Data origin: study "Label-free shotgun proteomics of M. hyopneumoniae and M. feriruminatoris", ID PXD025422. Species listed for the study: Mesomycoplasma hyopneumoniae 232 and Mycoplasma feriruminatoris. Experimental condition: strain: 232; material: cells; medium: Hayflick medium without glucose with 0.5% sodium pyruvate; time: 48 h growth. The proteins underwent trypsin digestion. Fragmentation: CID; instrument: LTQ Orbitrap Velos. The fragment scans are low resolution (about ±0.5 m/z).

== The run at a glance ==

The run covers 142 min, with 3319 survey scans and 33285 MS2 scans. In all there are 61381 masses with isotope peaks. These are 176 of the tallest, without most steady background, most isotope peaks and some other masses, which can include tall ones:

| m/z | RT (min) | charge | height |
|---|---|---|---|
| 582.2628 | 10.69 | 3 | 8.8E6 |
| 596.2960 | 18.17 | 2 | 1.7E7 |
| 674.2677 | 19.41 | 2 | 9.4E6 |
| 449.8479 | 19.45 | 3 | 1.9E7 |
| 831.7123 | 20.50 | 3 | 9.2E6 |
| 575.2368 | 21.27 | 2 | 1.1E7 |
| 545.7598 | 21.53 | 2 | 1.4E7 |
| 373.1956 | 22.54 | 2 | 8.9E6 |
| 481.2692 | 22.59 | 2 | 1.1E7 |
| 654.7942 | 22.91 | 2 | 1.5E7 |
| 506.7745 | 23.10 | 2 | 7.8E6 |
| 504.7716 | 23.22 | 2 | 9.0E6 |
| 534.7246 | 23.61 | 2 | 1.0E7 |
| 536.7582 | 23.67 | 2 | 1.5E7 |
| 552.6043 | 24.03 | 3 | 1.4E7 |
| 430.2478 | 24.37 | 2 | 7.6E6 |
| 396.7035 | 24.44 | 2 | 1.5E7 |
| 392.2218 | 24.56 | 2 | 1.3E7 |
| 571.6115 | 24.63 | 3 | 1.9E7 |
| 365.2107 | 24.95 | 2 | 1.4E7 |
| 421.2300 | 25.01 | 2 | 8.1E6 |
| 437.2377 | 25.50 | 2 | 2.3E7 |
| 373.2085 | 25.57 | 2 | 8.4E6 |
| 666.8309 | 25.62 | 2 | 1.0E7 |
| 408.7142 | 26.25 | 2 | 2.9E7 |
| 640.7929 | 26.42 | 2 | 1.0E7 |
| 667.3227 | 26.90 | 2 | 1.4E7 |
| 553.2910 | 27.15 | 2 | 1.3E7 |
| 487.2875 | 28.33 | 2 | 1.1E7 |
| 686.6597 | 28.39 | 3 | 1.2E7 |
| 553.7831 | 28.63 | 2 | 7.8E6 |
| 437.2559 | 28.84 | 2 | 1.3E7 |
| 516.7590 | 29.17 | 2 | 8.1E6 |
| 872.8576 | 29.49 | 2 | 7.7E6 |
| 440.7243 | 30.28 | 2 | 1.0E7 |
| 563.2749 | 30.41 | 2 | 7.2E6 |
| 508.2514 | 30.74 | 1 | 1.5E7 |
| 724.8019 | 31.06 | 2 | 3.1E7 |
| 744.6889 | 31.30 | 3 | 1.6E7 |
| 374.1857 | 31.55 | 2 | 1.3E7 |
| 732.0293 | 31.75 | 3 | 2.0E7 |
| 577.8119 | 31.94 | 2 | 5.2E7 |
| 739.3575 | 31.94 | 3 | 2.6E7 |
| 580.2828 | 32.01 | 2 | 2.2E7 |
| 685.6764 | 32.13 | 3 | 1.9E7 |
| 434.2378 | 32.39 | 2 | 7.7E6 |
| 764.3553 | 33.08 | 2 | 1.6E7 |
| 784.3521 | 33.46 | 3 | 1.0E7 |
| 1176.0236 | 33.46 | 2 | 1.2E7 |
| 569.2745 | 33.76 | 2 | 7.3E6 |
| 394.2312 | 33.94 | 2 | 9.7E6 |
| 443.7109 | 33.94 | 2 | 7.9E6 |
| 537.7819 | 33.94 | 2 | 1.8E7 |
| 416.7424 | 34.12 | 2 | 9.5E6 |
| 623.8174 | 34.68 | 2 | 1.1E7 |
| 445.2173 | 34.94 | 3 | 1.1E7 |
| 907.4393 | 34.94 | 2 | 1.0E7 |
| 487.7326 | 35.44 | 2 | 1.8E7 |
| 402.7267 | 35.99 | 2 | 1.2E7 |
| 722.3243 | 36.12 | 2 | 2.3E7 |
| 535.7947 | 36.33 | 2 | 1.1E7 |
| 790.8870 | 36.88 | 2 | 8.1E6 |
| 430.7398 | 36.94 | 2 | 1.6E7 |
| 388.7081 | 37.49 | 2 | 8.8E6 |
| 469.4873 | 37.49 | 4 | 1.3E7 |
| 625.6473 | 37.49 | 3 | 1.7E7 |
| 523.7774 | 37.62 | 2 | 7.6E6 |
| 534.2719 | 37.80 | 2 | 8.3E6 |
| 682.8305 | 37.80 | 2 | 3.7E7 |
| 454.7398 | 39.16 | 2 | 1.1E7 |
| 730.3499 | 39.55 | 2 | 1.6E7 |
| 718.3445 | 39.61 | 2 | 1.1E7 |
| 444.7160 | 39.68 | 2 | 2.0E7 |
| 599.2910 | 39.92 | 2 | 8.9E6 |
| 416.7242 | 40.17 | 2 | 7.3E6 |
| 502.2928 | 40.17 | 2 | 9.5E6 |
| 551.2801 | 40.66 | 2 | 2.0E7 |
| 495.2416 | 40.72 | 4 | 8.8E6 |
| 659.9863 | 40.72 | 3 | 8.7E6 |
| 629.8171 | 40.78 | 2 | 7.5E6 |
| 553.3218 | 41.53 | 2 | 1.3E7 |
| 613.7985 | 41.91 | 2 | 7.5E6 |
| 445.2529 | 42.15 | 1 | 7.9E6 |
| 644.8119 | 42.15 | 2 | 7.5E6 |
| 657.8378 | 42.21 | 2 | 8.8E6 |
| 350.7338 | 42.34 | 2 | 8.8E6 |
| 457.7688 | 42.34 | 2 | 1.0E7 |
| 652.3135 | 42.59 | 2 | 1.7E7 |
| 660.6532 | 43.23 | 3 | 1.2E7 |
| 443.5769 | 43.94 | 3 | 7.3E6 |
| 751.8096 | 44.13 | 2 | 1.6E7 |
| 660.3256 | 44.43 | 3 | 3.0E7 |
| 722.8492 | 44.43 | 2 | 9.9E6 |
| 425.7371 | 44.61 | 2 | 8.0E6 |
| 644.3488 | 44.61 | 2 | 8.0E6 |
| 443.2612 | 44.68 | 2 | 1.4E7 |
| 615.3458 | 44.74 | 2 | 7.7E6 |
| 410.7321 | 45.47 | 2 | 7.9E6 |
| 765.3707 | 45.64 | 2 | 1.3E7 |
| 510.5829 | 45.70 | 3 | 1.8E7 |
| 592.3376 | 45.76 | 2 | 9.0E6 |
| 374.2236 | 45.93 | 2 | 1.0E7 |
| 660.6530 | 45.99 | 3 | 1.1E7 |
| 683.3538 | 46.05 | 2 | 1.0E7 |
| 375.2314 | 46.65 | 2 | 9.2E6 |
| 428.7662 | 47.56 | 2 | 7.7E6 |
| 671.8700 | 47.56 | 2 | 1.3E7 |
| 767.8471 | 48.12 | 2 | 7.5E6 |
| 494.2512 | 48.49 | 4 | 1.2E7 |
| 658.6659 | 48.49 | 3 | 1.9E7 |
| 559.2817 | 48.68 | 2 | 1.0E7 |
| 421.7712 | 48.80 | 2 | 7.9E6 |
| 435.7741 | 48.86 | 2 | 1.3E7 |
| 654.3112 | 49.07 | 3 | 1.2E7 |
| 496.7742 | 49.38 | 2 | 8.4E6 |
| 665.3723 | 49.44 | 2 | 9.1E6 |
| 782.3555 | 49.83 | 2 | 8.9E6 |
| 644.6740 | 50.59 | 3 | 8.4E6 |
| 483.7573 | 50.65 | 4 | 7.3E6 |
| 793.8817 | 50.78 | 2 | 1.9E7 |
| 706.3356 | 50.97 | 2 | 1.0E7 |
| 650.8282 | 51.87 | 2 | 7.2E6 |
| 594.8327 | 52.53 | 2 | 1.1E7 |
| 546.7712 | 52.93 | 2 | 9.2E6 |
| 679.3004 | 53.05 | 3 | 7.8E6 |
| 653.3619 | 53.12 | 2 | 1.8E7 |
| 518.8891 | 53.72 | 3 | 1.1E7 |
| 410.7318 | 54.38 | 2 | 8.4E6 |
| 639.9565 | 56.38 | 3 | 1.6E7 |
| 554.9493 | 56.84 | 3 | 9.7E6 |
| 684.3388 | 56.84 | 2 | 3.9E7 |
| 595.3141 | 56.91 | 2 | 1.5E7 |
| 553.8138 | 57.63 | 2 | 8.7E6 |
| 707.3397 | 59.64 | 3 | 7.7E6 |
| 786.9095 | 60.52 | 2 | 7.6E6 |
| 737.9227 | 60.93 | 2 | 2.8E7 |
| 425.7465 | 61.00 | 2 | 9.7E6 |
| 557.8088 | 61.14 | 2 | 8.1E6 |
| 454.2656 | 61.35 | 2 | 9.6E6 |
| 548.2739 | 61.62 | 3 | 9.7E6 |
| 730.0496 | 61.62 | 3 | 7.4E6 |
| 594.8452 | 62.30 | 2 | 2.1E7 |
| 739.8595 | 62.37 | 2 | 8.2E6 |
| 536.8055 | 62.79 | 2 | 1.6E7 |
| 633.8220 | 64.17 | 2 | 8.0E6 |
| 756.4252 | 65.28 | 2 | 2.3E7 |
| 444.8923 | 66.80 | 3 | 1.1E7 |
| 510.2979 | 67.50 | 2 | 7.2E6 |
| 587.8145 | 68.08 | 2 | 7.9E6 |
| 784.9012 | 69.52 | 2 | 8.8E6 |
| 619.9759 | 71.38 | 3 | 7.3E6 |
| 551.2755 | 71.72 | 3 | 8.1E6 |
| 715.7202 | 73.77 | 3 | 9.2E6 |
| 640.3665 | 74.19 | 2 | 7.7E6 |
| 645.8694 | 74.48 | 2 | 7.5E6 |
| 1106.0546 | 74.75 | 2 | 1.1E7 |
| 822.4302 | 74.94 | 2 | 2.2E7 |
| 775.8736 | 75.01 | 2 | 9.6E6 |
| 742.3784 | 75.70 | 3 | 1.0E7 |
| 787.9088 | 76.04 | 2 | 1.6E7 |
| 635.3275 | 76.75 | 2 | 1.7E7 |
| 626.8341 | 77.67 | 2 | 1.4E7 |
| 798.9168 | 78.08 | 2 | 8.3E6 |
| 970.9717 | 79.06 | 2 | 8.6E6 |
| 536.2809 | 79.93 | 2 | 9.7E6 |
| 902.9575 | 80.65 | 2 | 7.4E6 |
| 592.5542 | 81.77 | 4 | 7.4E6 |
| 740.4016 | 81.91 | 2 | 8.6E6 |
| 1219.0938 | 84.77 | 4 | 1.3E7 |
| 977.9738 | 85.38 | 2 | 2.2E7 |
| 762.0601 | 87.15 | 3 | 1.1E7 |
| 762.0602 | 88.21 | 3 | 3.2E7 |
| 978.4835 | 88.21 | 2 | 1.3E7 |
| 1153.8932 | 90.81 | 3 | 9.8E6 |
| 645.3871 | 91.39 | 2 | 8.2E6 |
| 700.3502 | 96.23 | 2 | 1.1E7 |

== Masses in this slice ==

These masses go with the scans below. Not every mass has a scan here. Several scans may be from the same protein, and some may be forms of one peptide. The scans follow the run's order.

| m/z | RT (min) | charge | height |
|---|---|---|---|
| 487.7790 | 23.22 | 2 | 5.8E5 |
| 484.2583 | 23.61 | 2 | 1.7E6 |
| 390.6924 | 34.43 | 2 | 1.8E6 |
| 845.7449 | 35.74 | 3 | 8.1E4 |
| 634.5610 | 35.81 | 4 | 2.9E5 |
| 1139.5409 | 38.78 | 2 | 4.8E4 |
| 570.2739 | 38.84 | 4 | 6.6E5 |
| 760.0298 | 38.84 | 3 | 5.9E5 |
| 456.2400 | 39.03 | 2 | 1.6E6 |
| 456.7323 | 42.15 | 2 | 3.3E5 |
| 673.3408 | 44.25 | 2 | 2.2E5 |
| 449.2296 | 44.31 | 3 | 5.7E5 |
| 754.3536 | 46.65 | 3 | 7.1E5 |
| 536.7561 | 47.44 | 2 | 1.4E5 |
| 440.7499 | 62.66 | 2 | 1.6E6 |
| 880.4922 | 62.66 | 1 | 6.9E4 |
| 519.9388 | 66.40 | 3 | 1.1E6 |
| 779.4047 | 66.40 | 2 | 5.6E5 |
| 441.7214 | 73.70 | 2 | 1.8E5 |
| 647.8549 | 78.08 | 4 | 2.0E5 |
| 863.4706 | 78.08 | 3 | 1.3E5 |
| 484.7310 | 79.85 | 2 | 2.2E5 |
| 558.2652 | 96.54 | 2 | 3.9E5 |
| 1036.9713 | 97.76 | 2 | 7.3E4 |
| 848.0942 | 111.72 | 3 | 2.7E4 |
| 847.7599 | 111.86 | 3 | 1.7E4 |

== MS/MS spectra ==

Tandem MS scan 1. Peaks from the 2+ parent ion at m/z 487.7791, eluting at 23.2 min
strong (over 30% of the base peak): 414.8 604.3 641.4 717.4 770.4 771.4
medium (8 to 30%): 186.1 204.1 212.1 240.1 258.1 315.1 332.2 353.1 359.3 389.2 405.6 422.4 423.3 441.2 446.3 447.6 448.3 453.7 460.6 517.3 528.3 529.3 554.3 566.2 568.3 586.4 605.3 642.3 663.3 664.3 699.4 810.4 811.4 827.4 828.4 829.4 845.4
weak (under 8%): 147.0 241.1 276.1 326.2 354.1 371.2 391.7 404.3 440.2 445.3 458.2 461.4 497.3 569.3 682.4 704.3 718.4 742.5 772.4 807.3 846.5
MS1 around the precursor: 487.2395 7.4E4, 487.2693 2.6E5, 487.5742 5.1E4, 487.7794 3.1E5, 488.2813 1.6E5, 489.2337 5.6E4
What each peak is:
- 604.3: y5
- 414.8: b7²⁺ or y7-H2O²⁺
- 717.4: y6
- 810.4: b7-H2O
- 828.4: b7
- 359.3: y6²⁺
- 240.1: b2-H2O
- 389.2: y3
- 258.1: b2
- 517.3: y4
- 568.3: b5-H2O
- 586.4: b5 or y5-H2O
- 605.3: y5 iso1
- 699.4: b6
- 353.1: b3-H2O
- 441.2: b4-NH3
- 147.0: y1
- 458.2: b4
- 682.4: b6-NH3
- 718.4: y6 iso1
- 276.1: y2
- 440.2: b4-H2O
Match: QEISKLEK, probability 99%

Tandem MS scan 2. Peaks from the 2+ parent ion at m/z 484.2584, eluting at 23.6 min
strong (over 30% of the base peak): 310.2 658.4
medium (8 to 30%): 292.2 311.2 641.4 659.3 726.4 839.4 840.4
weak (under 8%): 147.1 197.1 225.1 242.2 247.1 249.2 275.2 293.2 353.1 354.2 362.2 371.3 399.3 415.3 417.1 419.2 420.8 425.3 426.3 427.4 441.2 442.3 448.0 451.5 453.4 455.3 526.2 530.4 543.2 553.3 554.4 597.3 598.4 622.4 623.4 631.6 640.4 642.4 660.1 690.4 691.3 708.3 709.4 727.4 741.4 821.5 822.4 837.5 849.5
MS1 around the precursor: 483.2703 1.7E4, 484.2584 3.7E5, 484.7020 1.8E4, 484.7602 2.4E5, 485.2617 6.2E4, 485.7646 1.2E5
What each peak is:
- 658.4: b6
- 310.2: y2
- 659.3: b6 iso1
- 839.4: y7
- 726.4: y6
- 641.4: b6-NH3
- 292.2: y2-H2O
- 840.4: y7 iso1
- 640.4: b6-H2O
- 727.4: y6 iso1
- 597.3: y5
- 642.4: b6-NH3 iso1
- 708.3: y6-H2O
- 371.3: b3
- 598.4: y5 iso1
Match: KLEATDYK, probability 99%

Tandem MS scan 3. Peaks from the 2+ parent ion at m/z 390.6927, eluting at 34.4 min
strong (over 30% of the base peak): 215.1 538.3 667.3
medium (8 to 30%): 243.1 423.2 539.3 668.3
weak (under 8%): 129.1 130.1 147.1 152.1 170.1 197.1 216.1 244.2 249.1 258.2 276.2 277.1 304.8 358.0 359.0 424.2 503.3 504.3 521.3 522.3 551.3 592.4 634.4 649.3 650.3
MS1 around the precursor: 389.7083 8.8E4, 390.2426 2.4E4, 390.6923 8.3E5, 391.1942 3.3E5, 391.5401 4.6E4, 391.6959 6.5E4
What each peak is: no assignments
Match: no peptide assigned

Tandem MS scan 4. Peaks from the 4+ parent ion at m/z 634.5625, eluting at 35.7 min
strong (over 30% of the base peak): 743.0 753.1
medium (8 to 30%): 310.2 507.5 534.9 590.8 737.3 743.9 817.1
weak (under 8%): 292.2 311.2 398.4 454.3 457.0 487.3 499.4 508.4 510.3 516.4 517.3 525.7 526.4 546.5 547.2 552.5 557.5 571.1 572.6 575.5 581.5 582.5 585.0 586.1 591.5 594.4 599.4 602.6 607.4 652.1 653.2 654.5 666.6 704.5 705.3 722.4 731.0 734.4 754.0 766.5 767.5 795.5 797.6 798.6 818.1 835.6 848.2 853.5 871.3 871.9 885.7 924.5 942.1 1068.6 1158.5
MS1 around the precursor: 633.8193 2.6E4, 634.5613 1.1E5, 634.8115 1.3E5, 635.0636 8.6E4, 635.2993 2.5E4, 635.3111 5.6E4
What each peak is:
- 743.0: b19³⁺
- 753.1: b13²⁺
- 310.2: y2
- 817.1: b14²⁺
- 590.8: b15³⁺
- 534.9: b9²⁺
- 766.5: y6
- 942.1: b16²⁺
- 734.4: y12²⁺
- 1068.6: b9
- 487.3: b4
Match: TRQTKPEVQYASDQHINNDYK, probability 99%

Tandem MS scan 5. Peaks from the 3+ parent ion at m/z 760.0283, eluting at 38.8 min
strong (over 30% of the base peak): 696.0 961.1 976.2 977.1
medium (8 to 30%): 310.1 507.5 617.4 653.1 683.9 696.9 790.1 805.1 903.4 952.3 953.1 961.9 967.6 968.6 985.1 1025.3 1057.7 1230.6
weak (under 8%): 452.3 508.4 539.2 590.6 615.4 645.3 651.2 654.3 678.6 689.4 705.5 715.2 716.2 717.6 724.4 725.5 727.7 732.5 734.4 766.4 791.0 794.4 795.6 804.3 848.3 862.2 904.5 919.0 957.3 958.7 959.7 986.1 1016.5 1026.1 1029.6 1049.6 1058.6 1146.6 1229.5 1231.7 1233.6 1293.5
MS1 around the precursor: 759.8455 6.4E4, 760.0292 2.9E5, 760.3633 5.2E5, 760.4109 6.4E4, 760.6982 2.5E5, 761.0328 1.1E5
Relative to scan 4, this peptide measures about 257.16 Da lighter. Shared peaks include that scan's y2, y6 and y12²⁺.
What each peak is:
- 976.2: b17-H2O²⁺
- 961.1: y16²⁺
- 310.1: y2
- 653.1: y5 or y11²⁺
- 1025.3: y17²⁺
- 1057.7: b18-H2O²⁺
- 985.1: b17²⁺
- 952.3: y16-H2O²⁺ or y16-NH3²⁺
- 1230.6: b11-NH3
- 683.9: y17³⁺
- 903.4: y7
- 617.4: y10²⁺
- 1231.7: b11-NH3 iso1
- 766.4: y6
- 734.4: y12²⁺
- 452.3: y7²⁺
- 539.2: y4
- 904.5: y7 iso1
- 1146.6: y9
- 1233.6: y10
- 794.4: b7-NH3
Match: QTKPEVQYASDQHINNDYK, probability 99%

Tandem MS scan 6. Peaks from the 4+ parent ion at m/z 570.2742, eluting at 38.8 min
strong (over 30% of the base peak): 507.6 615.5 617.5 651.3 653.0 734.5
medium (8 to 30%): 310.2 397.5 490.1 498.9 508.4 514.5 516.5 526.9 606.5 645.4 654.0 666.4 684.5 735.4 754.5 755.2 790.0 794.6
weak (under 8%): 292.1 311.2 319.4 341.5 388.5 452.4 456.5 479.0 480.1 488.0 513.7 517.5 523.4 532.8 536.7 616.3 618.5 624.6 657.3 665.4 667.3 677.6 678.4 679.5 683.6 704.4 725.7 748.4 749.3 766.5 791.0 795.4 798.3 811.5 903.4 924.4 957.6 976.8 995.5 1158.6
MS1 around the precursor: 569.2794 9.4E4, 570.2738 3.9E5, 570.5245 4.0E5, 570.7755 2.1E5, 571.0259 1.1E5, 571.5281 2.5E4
Same neutral mass as scan 5, at another charge and at about the same time. Shared peaks include scan 5's y2, y6, y7, y10²⁺ and y12²⁺.
What each peak is:
- 734.5: y12²⁺
- 653.0: y11²⁺
- 615.5: b11-H2O²⁺
- 617.5: y10²⁺
- 310.2: y2
- 516.5: y8²⁺
- 666.4: b6-NH3
- 490.1: y12³⁺
- 514.5: b9-H2O²⁺
- 798.3: y13²⁺
- 766.5: y6
- 903.4: y7
- 665.4: b6-H2O
- 292.1: y2-H2O
- 957.6: b8-NH3
- 667.3: b6-NH3 iso1
- 811.5: b7
- 523.4: b9²⁺
Match: QTKPEVQYASDQHINNDYK, probability 99%

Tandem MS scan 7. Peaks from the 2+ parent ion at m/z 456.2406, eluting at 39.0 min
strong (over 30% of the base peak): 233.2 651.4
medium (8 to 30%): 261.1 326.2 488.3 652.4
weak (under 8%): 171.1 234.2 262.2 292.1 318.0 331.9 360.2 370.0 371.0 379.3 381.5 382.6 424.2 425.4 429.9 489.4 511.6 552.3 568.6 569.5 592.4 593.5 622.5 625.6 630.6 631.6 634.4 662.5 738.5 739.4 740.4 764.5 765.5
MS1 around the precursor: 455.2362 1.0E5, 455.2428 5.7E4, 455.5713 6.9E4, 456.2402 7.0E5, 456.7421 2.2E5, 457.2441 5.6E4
What each peak is:
- 651.4: y5
- 233.2: a2
- 652.4: y5 iso1
- 261.1: b2
- 488.3: y4
- 326.2: y5²⁺
- 424.2: b3
- 360.2: y3
- 764.5: y6
- 489.4: y4 iso1
- 425.4: b3 iso1
- 765.5: y6 iso1
Match: FIYQNAR, probability 98%

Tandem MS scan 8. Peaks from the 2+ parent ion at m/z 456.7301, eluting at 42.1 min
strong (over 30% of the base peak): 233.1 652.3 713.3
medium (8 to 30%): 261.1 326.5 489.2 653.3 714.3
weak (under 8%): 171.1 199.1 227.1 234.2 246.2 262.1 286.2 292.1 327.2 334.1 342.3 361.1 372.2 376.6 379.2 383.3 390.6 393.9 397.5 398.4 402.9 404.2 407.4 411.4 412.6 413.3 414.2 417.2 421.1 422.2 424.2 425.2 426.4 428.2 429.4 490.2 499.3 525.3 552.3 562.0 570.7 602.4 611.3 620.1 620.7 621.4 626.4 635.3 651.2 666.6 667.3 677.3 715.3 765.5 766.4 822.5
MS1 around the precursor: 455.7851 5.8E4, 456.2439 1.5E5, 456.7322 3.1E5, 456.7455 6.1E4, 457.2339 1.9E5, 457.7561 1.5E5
Relative to scan 7, the neutral mass is about 0.98 Da heavier. Recurring here: that scan's b2, b3 and y5²⁺.
What each peak is:
- 652.3: y5
- 233.1: a2
- 653.3: y5 iso1
- 261.1: b2
- 489.2: y4
- 326.5: y5²⁺
- 361.1: y3
- 246.2: y2
- 424.2: b3
- 552.3: b4
- 667.3: b5
- 765.5: y6
- 490.2: y4 iso1
Match: FIYQN(deam)AR, probability 98%

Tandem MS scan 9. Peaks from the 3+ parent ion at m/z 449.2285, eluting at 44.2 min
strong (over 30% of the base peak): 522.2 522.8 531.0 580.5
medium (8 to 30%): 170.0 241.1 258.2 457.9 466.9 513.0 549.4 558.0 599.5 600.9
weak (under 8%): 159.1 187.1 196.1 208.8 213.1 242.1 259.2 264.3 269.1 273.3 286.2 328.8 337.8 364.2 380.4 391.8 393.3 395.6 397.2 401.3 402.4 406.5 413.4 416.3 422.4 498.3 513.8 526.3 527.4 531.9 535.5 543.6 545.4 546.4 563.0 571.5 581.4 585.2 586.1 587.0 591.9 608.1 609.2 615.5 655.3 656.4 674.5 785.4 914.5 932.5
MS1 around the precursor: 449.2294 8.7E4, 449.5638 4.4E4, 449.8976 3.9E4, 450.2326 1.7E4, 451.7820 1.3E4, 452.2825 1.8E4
What each peak is:
- 531.0: y8²⁺
- 522.2: y8-H2O²⁺ or y8-NH3²⁺
- 580.5: y9²⁺
- 258.2: a2
- 457.9: y7-H2O²⁺
- 466.9: y7²⁺
- 402.4: y6²⁺
- 337.8: y5²⁺
- 286.2: b2
- 397.2: b3-NH3
- 545.4: y4
- 674.5: y5
- 416.3: y3
- 932.5: y7
Match: WVQEEEERLK, probability 99%

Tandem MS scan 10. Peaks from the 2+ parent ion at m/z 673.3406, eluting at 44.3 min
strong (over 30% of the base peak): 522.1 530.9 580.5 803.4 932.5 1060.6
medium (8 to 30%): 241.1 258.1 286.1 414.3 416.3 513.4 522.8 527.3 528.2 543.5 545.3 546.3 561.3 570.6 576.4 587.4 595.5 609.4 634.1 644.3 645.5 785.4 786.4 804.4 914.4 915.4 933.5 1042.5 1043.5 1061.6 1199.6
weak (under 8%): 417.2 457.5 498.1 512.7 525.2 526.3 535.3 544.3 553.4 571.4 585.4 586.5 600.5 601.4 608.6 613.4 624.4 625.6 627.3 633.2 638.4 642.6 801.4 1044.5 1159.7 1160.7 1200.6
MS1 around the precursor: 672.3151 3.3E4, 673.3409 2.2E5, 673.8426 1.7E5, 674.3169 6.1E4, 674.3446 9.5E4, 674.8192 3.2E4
Same neutral mass as scan 9, at another charge and at about the same time. Shared peaks include that scan's b2, y3, y4, y7, y8²⁺ and y9²⁺.
What each peak is:
- 522.1: y8-H2O²⁺
- 1060.6: y8
- 932.5: y7
- 803.4: y6
- 530.9: y8²⁺
- 580.5: y9²⁺
- 545.3: y4
- 1061.6: y8 iso1
- 644.3: a5
- 258.1: a2
- 416.3: y3
- 1042.5: y8-H2O
- 933.5: y7 iso1
- 804.4: y6 iso1
- 914.4: y7-H2O
- 286.1: b2
- 785.4: y6-H2O
- 546.3: y4 iso1
- 528.2: y4-NH3
- 1199.6: b9
- 414.3: b3
- 527.3: y4-H2O
- 417.2: y3 iso1
- 801.4: b6
- 526.3: b4-NH3
- 1200.6: b9 iso1
- 525.2: b4-H2O
- 1159.7: y9
Match: WVQEEEERLK, probability 99%

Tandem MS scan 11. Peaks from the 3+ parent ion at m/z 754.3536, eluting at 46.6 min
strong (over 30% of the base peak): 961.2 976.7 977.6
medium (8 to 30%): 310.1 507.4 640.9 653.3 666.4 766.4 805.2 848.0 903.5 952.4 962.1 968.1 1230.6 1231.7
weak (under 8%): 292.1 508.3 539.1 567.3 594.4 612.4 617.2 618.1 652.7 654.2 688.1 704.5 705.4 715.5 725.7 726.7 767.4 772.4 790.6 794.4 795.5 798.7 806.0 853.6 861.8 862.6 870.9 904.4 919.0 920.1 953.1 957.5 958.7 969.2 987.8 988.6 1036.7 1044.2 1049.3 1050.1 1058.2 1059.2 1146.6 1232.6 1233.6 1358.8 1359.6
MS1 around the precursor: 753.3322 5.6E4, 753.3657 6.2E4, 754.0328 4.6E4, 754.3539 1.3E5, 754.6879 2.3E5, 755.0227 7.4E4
Against scan 5, this peptide measures about 17.02 Da lighter. Recurring here: scan 5's y2, y6, y7, y9, y10 and y16²⁺. Shifted by that mass, divided by the ion's charge: that scan's b17²⁺ to 976.7.
What each peak is:
- 976.7: b17²⁺
- 961.2: y16²⁺
- 310.1: y2
- 653.3: y5
- 903.5: y7
- 1230.6: b11
- 766.4: y6
- 805.2: b14²⁺
- 1231.7: b11 iso1
- 640.9: y16³⁺
- 848.0: y14²⁺
- 666.4: b6
- 1058.2: b18²⁺
- 794.4: b7
- 1233.6: y10
- 957.5: b8
- 767.4: y6 iso1
- 904.4: y7 iso1
- 919.0: b16²⁺
- 1358.8: b12
- 958.7: b8 iso1
- 567.3: b5
- 1359.6: b12 iso1
- 654.2: y5 iso1
- 1146.6: y9
Match: (pyro)-QTKPEVQYASDQHINNDYK, probability 99%

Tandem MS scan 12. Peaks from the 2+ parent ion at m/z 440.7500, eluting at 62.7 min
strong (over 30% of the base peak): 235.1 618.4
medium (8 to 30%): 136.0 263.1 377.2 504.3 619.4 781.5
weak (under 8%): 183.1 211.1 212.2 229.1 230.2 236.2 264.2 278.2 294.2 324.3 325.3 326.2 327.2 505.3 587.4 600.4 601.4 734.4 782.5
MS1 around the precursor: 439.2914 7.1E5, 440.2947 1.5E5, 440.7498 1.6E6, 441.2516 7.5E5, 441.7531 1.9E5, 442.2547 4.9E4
What each peak is:
- 618.4: y5
- 235.1: a2
- 504.3: y4
- 619.4: y5 iso1
- 781.5: y6
- 263.1: b2
- 136.0: immonium Y
- 377.2: b3
- 505.3: y4 iso1
- 782.5: y6 iso1
- 294.2: y2
- 734.4: b6
- 587.4: b5
Match: VYNPLFK, probability 99%

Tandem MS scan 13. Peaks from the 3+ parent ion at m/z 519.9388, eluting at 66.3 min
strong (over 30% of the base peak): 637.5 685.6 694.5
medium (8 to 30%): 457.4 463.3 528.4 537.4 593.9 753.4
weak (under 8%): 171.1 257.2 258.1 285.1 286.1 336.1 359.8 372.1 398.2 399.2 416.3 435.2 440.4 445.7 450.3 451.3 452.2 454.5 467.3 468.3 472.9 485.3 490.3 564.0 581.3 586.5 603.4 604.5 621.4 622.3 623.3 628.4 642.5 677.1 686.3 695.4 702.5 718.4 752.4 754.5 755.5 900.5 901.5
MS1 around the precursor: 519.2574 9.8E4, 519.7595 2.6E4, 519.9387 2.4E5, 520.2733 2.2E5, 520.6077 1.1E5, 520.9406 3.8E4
What each peak is:
- 694.5: y11²⁺
- 685.6: y11-H2O²⁺
- 637.5: y10²⁺
- 537.4: y8²⁺
- 593.9: y9²⁺
- 457.4: y11-H2O³⁺ or a5
- 463.3: y11³⁺
- 528.4: y8-H2O²⁺
- 285.1: b3
- 472.9: y7²⁺
- 467.3: b5-H2O
- 171.1: b2
- 359.8: y5²⁺
- 257.2: a3
- 416.3: y6²⁺
- 485.3: b5
- 718.4: y5
- 628.4: y10-H2O²⁺
- 452.2: y3
- 468.3: b5-H2O iso1
Match: GLNSIEIIHEYNR, probability 99%

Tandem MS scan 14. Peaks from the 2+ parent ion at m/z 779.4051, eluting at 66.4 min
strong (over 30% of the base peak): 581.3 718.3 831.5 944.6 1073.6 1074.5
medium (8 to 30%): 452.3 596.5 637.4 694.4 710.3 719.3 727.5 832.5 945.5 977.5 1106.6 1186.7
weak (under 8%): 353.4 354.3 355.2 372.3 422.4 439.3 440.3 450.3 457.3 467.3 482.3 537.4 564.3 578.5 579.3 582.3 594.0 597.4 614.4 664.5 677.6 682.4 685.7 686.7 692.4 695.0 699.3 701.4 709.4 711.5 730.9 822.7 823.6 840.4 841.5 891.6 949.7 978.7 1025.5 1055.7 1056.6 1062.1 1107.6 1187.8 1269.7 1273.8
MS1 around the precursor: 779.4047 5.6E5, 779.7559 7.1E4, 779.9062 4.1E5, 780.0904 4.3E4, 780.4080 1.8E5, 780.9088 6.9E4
Same neutral mass as scan 13, in a different charge state and at about the same time. Shared peaks include that scan's y3, y5, y8²⁺, y9²⁺, y10²⁺ and y11²⁺.
What each peak is:
- 718.3: y5
- 1073.6: y8
- 831.5: y6
- 944.6: y7
- 1074.5: y8 iso1
- 581.3: y4
- 719.3: y5 iso1
- 832.5: y6 iso1
- 694.4: y11²⁺
- 945.5: y7 iso1
- 452.3: y3
- 977.5: b9
- 1106.6: b10
- 637.4: y10²⁺
- 727.5: b7
- 710.3: b7-NH3
- 1186.7: y9
- 596.5: b6-H2O
- 582.3: y4 iso1
- 354.3: b4-H2O
- 594.0: y9²⁺
- 823.6: b8-NH3
- 1187.8: y9 iso1
- 709.4: b7-H2O
- 614.4: b6
- 1107.6: b10 iso1
- 457.3: a5
- 701.4: y5-NH3
- 978.7: b9 iso1
- 1273.8: y10
- 537.4: y8²⁺
- 1269.7: b11
- 467.3: b5-H2O
- 372.3: b4
- 564.3: y4-NH3
- 711.5: b7-NH3 iso1
Match: GLNSIEIIHEYNR, probability 99%

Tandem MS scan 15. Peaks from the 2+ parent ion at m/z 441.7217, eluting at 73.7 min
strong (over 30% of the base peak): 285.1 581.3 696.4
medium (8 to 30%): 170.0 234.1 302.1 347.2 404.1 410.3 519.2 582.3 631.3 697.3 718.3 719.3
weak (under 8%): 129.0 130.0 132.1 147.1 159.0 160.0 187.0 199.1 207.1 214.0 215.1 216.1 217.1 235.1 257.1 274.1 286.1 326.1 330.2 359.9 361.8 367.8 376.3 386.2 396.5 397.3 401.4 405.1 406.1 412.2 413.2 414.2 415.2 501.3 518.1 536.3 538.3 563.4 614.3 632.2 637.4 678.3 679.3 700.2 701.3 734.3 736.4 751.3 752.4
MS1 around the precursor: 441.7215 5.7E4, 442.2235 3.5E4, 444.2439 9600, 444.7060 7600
What each peak is:
- 581.3: y5
- 696.4: y6
- 718.3: b6-H2O
- 302.1: b2
- 234.1: y2
- 582.3: y5 iso1
- 519.2: b4-NH3
- 719.3: b6-H2O iso1
- 631.3: b5-H2O
- 347.2: y3
- 697.3: y6 iso1
- 678.3: y6-H2O
- 518.1: b4-H2O
- 632.2: b5-H2O iso1
- 216.1: y2-H2O
- 147.1: y1
- 563.4: y5-H2O
- 130.0: y1-NH3
- 736.4: b6
- 330.2: y3-NH3
- 274.1: a2
- 536.3: b4
Match: WDFSLSK, probability 99%

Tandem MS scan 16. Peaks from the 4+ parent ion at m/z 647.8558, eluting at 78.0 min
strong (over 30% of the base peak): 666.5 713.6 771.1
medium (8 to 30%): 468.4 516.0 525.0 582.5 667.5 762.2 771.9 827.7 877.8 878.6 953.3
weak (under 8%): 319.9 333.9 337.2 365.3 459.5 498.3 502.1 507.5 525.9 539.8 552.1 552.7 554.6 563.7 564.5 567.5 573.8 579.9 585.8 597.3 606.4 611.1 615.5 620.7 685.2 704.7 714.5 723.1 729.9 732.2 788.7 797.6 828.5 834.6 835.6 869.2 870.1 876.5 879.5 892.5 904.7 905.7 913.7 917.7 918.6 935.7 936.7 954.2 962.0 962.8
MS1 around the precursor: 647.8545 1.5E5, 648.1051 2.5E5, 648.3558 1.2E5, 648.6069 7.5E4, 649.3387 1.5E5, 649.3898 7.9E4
What each peak is:
- 771.1: y13²⁺
- 666.5: b6
- 713.6: y12²⁺
- 516.0: b10-H2O²⁺
- 667.5: b6 iso1
- 827.7: y14²⁺
- 525.0: b10²⁺
- 582.5: b11²⁺
- 468.4: b9²⁺
- 877.8: y15²⁺
- 953.3: y17-H2O²⁺
- 913.7: y16²⁺
- 834.6: b8
- 935.7: b9
- 611.1: b12²⁺
- 876.5: y7
- 962.0: y17²⁺
- 615.5: y5
- 936.7: b9 iso1
- 835.6: b8 iso1
Match: LSRPLVPATIDGEIIHTC(cam)LVNNR, probability 99%

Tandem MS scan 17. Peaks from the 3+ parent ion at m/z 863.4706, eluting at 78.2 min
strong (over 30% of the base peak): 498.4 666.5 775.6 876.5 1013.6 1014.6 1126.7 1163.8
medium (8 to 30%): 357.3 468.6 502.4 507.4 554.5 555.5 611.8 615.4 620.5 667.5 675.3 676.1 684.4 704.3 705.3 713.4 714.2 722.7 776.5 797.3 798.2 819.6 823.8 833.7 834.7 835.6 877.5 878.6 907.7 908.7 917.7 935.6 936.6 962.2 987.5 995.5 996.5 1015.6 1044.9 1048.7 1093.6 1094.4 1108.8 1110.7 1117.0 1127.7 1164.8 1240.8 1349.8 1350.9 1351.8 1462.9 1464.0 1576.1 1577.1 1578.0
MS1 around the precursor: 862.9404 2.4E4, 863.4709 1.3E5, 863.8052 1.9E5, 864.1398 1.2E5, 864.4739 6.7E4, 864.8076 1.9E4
Same neutral mass as scan 16, in a different charge state and at about the same time. Shared peaks include scan 16's b6, b8, b9, b9²⁺, y5, y7, y12²⁺ and y17²⁺.
What each peak is:
- 1013.6: y8
- 876.5: y7
- 666.5: b6
- 775.6: y6
- 1126.7: y9
- 1014.6: y8 iso1
- 1163.8: b11
- 1349.8: b13
- 1164.8: b11 iso1
- 877.5: y7 iso1
- 667.5: b6 iso1
- 507.4: y8²⁺
- 935.6: b9
- 1127.7: y9 iso1
- 776.5: y6 iso1
- 1117.0: y20²⁺
- 713.4: y12²⁺
- 1576.1: b15
- 834.7: b8
- 1350.9: b13 iso1
- 962.2: y17²⁺
- 1093.6: b20²⁺
- 615.4: y5
- 936.6: b9 iso1
- 917.7: b9-H2O
- 907.7: b17²⁺
- 1048.7: b10
- 1462.9: b14
- 835.6: b8 iso1
- 357.3: b3
- 502.4: y4
- 620.5: y10²⁺
- 468.6: b9²⁺
Match: LSRPLVPATIDGEIIHTC(cam)LVNNR, probability 99%

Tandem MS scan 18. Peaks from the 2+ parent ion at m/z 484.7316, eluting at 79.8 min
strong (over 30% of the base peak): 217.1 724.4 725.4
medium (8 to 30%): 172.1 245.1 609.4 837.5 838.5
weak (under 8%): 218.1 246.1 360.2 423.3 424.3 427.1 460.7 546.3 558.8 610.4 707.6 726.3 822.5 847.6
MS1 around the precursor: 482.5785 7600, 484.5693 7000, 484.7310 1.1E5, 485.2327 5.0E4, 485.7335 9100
What each peak is:
- 724.4: y5
- 725.4: y5 iso1
- 217.1: a2
- 837.5: y6
- 245.1: b2
- 609.4: y4
- 838.5: y6 iso1
- 360.2: b3
- 423.3: y3
- 610.4: y4 iso1
- 822.5: b6
- 546.3: b4
Match: MIDWFEK, probability 99%

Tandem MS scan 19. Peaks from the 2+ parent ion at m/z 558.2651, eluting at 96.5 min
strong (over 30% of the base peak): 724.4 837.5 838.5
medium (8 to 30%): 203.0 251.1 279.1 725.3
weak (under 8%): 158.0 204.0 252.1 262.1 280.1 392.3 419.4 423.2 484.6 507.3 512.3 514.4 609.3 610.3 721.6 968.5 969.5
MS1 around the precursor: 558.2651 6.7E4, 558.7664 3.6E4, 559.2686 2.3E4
Against scan 18, the neutral mass is about 147.07 Da heavier. The peaks in common include scan 18's y3, y4, y5 and y6. Shifted by that mass: scan 18's b2 to 392.3 (b3 here), b3 to 507.3 (b4 here).
What each peak is:
- 837.5: y6
- 838.5: y6 iso1
- 724.4: y5
- 251.1: a2
- 279.1: b2
- 725.3: y5 iso1
- 609.3: y4
- 968.5: y7
- 507.3: b4
- 423.2: y3
- 392.3: b3
- 610.3: y4 iso1
Match: FMIDWFEK, probability 99%

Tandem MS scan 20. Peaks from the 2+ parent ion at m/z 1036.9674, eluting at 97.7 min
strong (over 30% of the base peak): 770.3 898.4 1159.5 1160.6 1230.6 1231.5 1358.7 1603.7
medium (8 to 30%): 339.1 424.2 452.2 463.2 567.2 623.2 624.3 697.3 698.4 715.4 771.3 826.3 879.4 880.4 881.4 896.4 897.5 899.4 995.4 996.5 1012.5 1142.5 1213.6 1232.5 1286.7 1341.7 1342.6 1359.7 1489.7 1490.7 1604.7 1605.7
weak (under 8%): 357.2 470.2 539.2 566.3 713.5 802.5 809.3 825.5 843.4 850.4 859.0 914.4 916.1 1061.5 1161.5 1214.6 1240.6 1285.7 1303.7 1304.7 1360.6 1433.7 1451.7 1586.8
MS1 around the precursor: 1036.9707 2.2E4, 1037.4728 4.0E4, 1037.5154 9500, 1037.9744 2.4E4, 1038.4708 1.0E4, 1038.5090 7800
What each peak is:
- 1230.6: y10
- 1159.5: y9
- 1358.7: y11
- 1231.5: y10 iso1
- 770.3: y6
- 1160.6: y9 iso1
- 898.4: y7
- 1603.7: y13
- 896.4: b8-H2O
- 1359.7: y11 iso1
- 1604.7: y13 iso1
- 1489.7: y12
- 697.3: b6-H2O
- 995.4: y8-NH3
- 623.2: y5
- 897.5: b8-H2O iso1
- 826.3: b7-NH3
- 1490.7: y12 iso1
- 1012.5: y8
- 881.4: y7-NH3
- 339.1: b3-H2O
- 1213.6: y10-NH3
- 899.4: y7 iso1
- 996.5: y8-NH3 iso1
- 880.4: y7-H2O
- 1142.5: y9-NH3
- 771.3: y6 iso1
- 452.2: b4-H2O
- 567.2: b5-NH3
- 624.3: y5 iso1
- 463.2: y4
- 715.4: b6
- 843.4: b7
- 914.4: b8
- 1433.7: b12-NH3
- 1303.7: b11
- 916.1: y15²⁺
- 1214.6: y10-NH3 iso1
- 1285.7: b11-H2O
- 357.2: b3
- 566.3: b5-H2O
- 470.2: b4
- 802.5: y13²⁺
- 859.0: y14²⁺
- 1061.5: b9
- 825.5: b7-H2O
- 1304.7: b11 iso1
Match: ELNINMQAFNQFC(cam)NAMK, probability 99%

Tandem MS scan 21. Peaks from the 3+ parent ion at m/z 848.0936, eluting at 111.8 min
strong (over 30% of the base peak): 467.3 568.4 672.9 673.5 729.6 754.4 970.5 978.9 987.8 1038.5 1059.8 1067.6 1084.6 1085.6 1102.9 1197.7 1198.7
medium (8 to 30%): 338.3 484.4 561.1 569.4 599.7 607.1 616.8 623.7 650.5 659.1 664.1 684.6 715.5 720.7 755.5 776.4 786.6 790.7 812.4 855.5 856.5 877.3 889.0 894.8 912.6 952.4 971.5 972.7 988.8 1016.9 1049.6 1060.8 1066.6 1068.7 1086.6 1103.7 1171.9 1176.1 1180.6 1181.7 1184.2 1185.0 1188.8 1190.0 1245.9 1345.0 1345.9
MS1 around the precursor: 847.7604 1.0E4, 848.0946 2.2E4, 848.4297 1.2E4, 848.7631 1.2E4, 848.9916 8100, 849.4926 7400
What each peak is:
- 1084.6: y8
- 568.4: y4
- 1085.6: y8 iso1
- 754.4: y5
- 970.5: y7
- 987.8: b17²⁺
- 1197.7: y9
- 1102.9: b19²⁺
- 672.9: b12²⁺
- 467.3: y3
- 1198.7: y9 iso1
- 729.6: b13²⁺
- 1059.8: b9
- 1038.5: b18²⁺
- 894.8: b16²⁺
- 664.1: b12-H2O²⁺
- 971.5: y7 iso1
- 786.6: b14²⁺
- 484.4: b4
- 912.6: b8
- 1184.2: b20²⁺
- 338.3: y2
- 1188.8: b10
- 1066.6: y8-H2O
- 755.5: y5 iso1
- 855.5: y6
- 1060.8: b9 iso1
- 1180.6: y9-NH3
- 1245.9: b11
- 1181.7: y9-NH3 iso1
- 569.4: y4 iso1
- 684.6: b6
- 623.7: b11²⁺
Match: KNQISLDLFEGVLNDTWTEYR picked at isotope +1, probability 90%; else KNQISLDLFEGVLN(deam)DTWTEYR, probability 5%

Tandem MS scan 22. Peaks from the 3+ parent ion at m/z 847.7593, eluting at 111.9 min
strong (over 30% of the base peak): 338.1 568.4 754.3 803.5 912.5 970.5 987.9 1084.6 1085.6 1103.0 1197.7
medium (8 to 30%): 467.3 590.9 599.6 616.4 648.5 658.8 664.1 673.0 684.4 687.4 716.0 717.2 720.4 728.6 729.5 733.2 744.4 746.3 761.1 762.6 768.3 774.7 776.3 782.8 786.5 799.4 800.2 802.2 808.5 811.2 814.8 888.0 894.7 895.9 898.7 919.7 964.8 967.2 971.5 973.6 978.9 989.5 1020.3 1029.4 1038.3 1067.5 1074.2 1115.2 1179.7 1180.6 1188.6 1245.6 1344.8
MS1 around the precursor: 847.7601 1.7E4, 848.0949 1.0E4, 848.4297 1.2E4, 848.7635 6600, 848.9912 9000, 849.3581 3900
What each peak is:
- 1084.6: y8
- 1197.7: y9
- 1103.0: b19²⁺
- 568.4: y4
- 987.9: b17²⁺
- 754.3: y5
- 970.5: y7
- 1085.6: y8 iso1
- 338.1: y2
- 912.5: b8
- 729.5: b13²⁺
- 673.0: b12²⁺
- 664.1: b12-H2O²⁺
- 894.7: b16²⁺ or b8-H2O
- 1067.5: y8-NH3
- 684.4: b6
- 1038.3: b18²⁺
- 1188.6: b10
- 786.5: b14²⁺
- 971.5: y7 iso1
- 1344.8: b12
- 467.3: y3
- 599.6: y9²⁺
- 1245.6: b11
- 799.4: b7
Match: KNQISLDLFEGVLNDTWTEYR, probability 99%

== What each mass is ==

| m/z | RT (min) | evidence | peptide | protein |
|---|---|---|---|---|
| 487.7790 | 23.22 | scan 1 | QEISKLEK | mhp537 |
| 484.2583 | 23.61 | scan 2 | KLEATDYK | mhp537 |
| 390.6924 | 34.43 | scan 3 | no label | - |
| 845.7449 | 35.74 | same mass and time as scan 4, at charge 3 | TRQTKPEVQYASDQHINNDYK | mhp537 |
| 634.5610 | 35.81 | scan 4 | TRQTKPEVQYASDQHINNDYK | mhp537 |
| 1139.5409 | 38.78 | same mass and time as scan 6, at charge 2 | QTKPEVQYASDQHINNDYK | mhp537 |
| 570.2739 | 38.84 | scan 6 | QTKPEVQYASDQHINNDYK | mhp537 |
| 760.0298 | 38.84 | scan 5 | QTKPEVQYASDQHINNDYK | mhp537 |
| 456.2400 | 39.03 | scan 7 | FIYQNAR | mhp537 |
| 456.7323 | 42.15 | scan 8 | FIYQN(deam)AR | mhp537 |
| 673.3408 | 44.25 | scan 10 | WVQEEEERLK | mhp537 |
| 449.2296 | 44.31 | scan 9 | WVQEEEERLK | mhp537 |
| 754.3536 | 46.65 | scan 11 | (pyro)-QTKPEVQYASDQHINNDYK | mhp537 |
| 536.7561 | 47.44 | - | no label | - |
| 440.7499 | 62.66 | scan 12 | VYNPLFK | mhp537 |
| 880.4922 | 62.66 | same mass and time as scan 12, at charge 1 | VYNPLFK | mhp537 |
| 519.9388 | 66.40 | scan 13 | GLNSIEIIHEYNR | mhp537 |
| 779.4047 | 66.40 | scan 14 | GLNSIEIIHEYNR | mhp537 |
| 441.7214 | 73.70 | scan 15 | WDFSLSK | mhp537 |
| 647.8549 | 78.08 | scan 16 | LSRPLVPATIDGEIIHTC(cam)LVNNR | mhp537 |
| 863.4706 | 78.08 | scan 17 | LSRPLVPATIDGEIIHTC(cam)LVNNR | mhp537 |
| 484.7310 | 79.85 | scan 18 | MIDWFEK | mhp537 |
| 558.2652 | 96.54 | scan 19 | FMIDWFEK | mhp537 |
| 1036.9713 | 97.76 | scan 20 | ELNINMQAFNQFC(cam)NAMK | mhp537 |
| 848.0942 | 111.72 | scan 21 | KNQISLDLFEGVLNDTWTEYR picked at isotope +1 | mhp537 |
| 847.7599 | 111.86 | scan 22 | KNQISLDLFEGVLNDTWTEYR | mhp537 |

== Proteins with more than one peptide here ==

- Scans 1, 2, 4, 5, 6, 7, 8, 9, 10, 11, 12, 13, 14, 15, 16, 17, 18, 19, 20, 21 and 22: 14 peptides of Uncharacterized protein (mhp537, Q600B9, Mesomycoplasma hyopneumoniae). These scans cover residues 149-169, 189-209, 213-219, 230-265, 270-292, 294-310, 330-337, 351-357 and 363-372 of its 382 residues.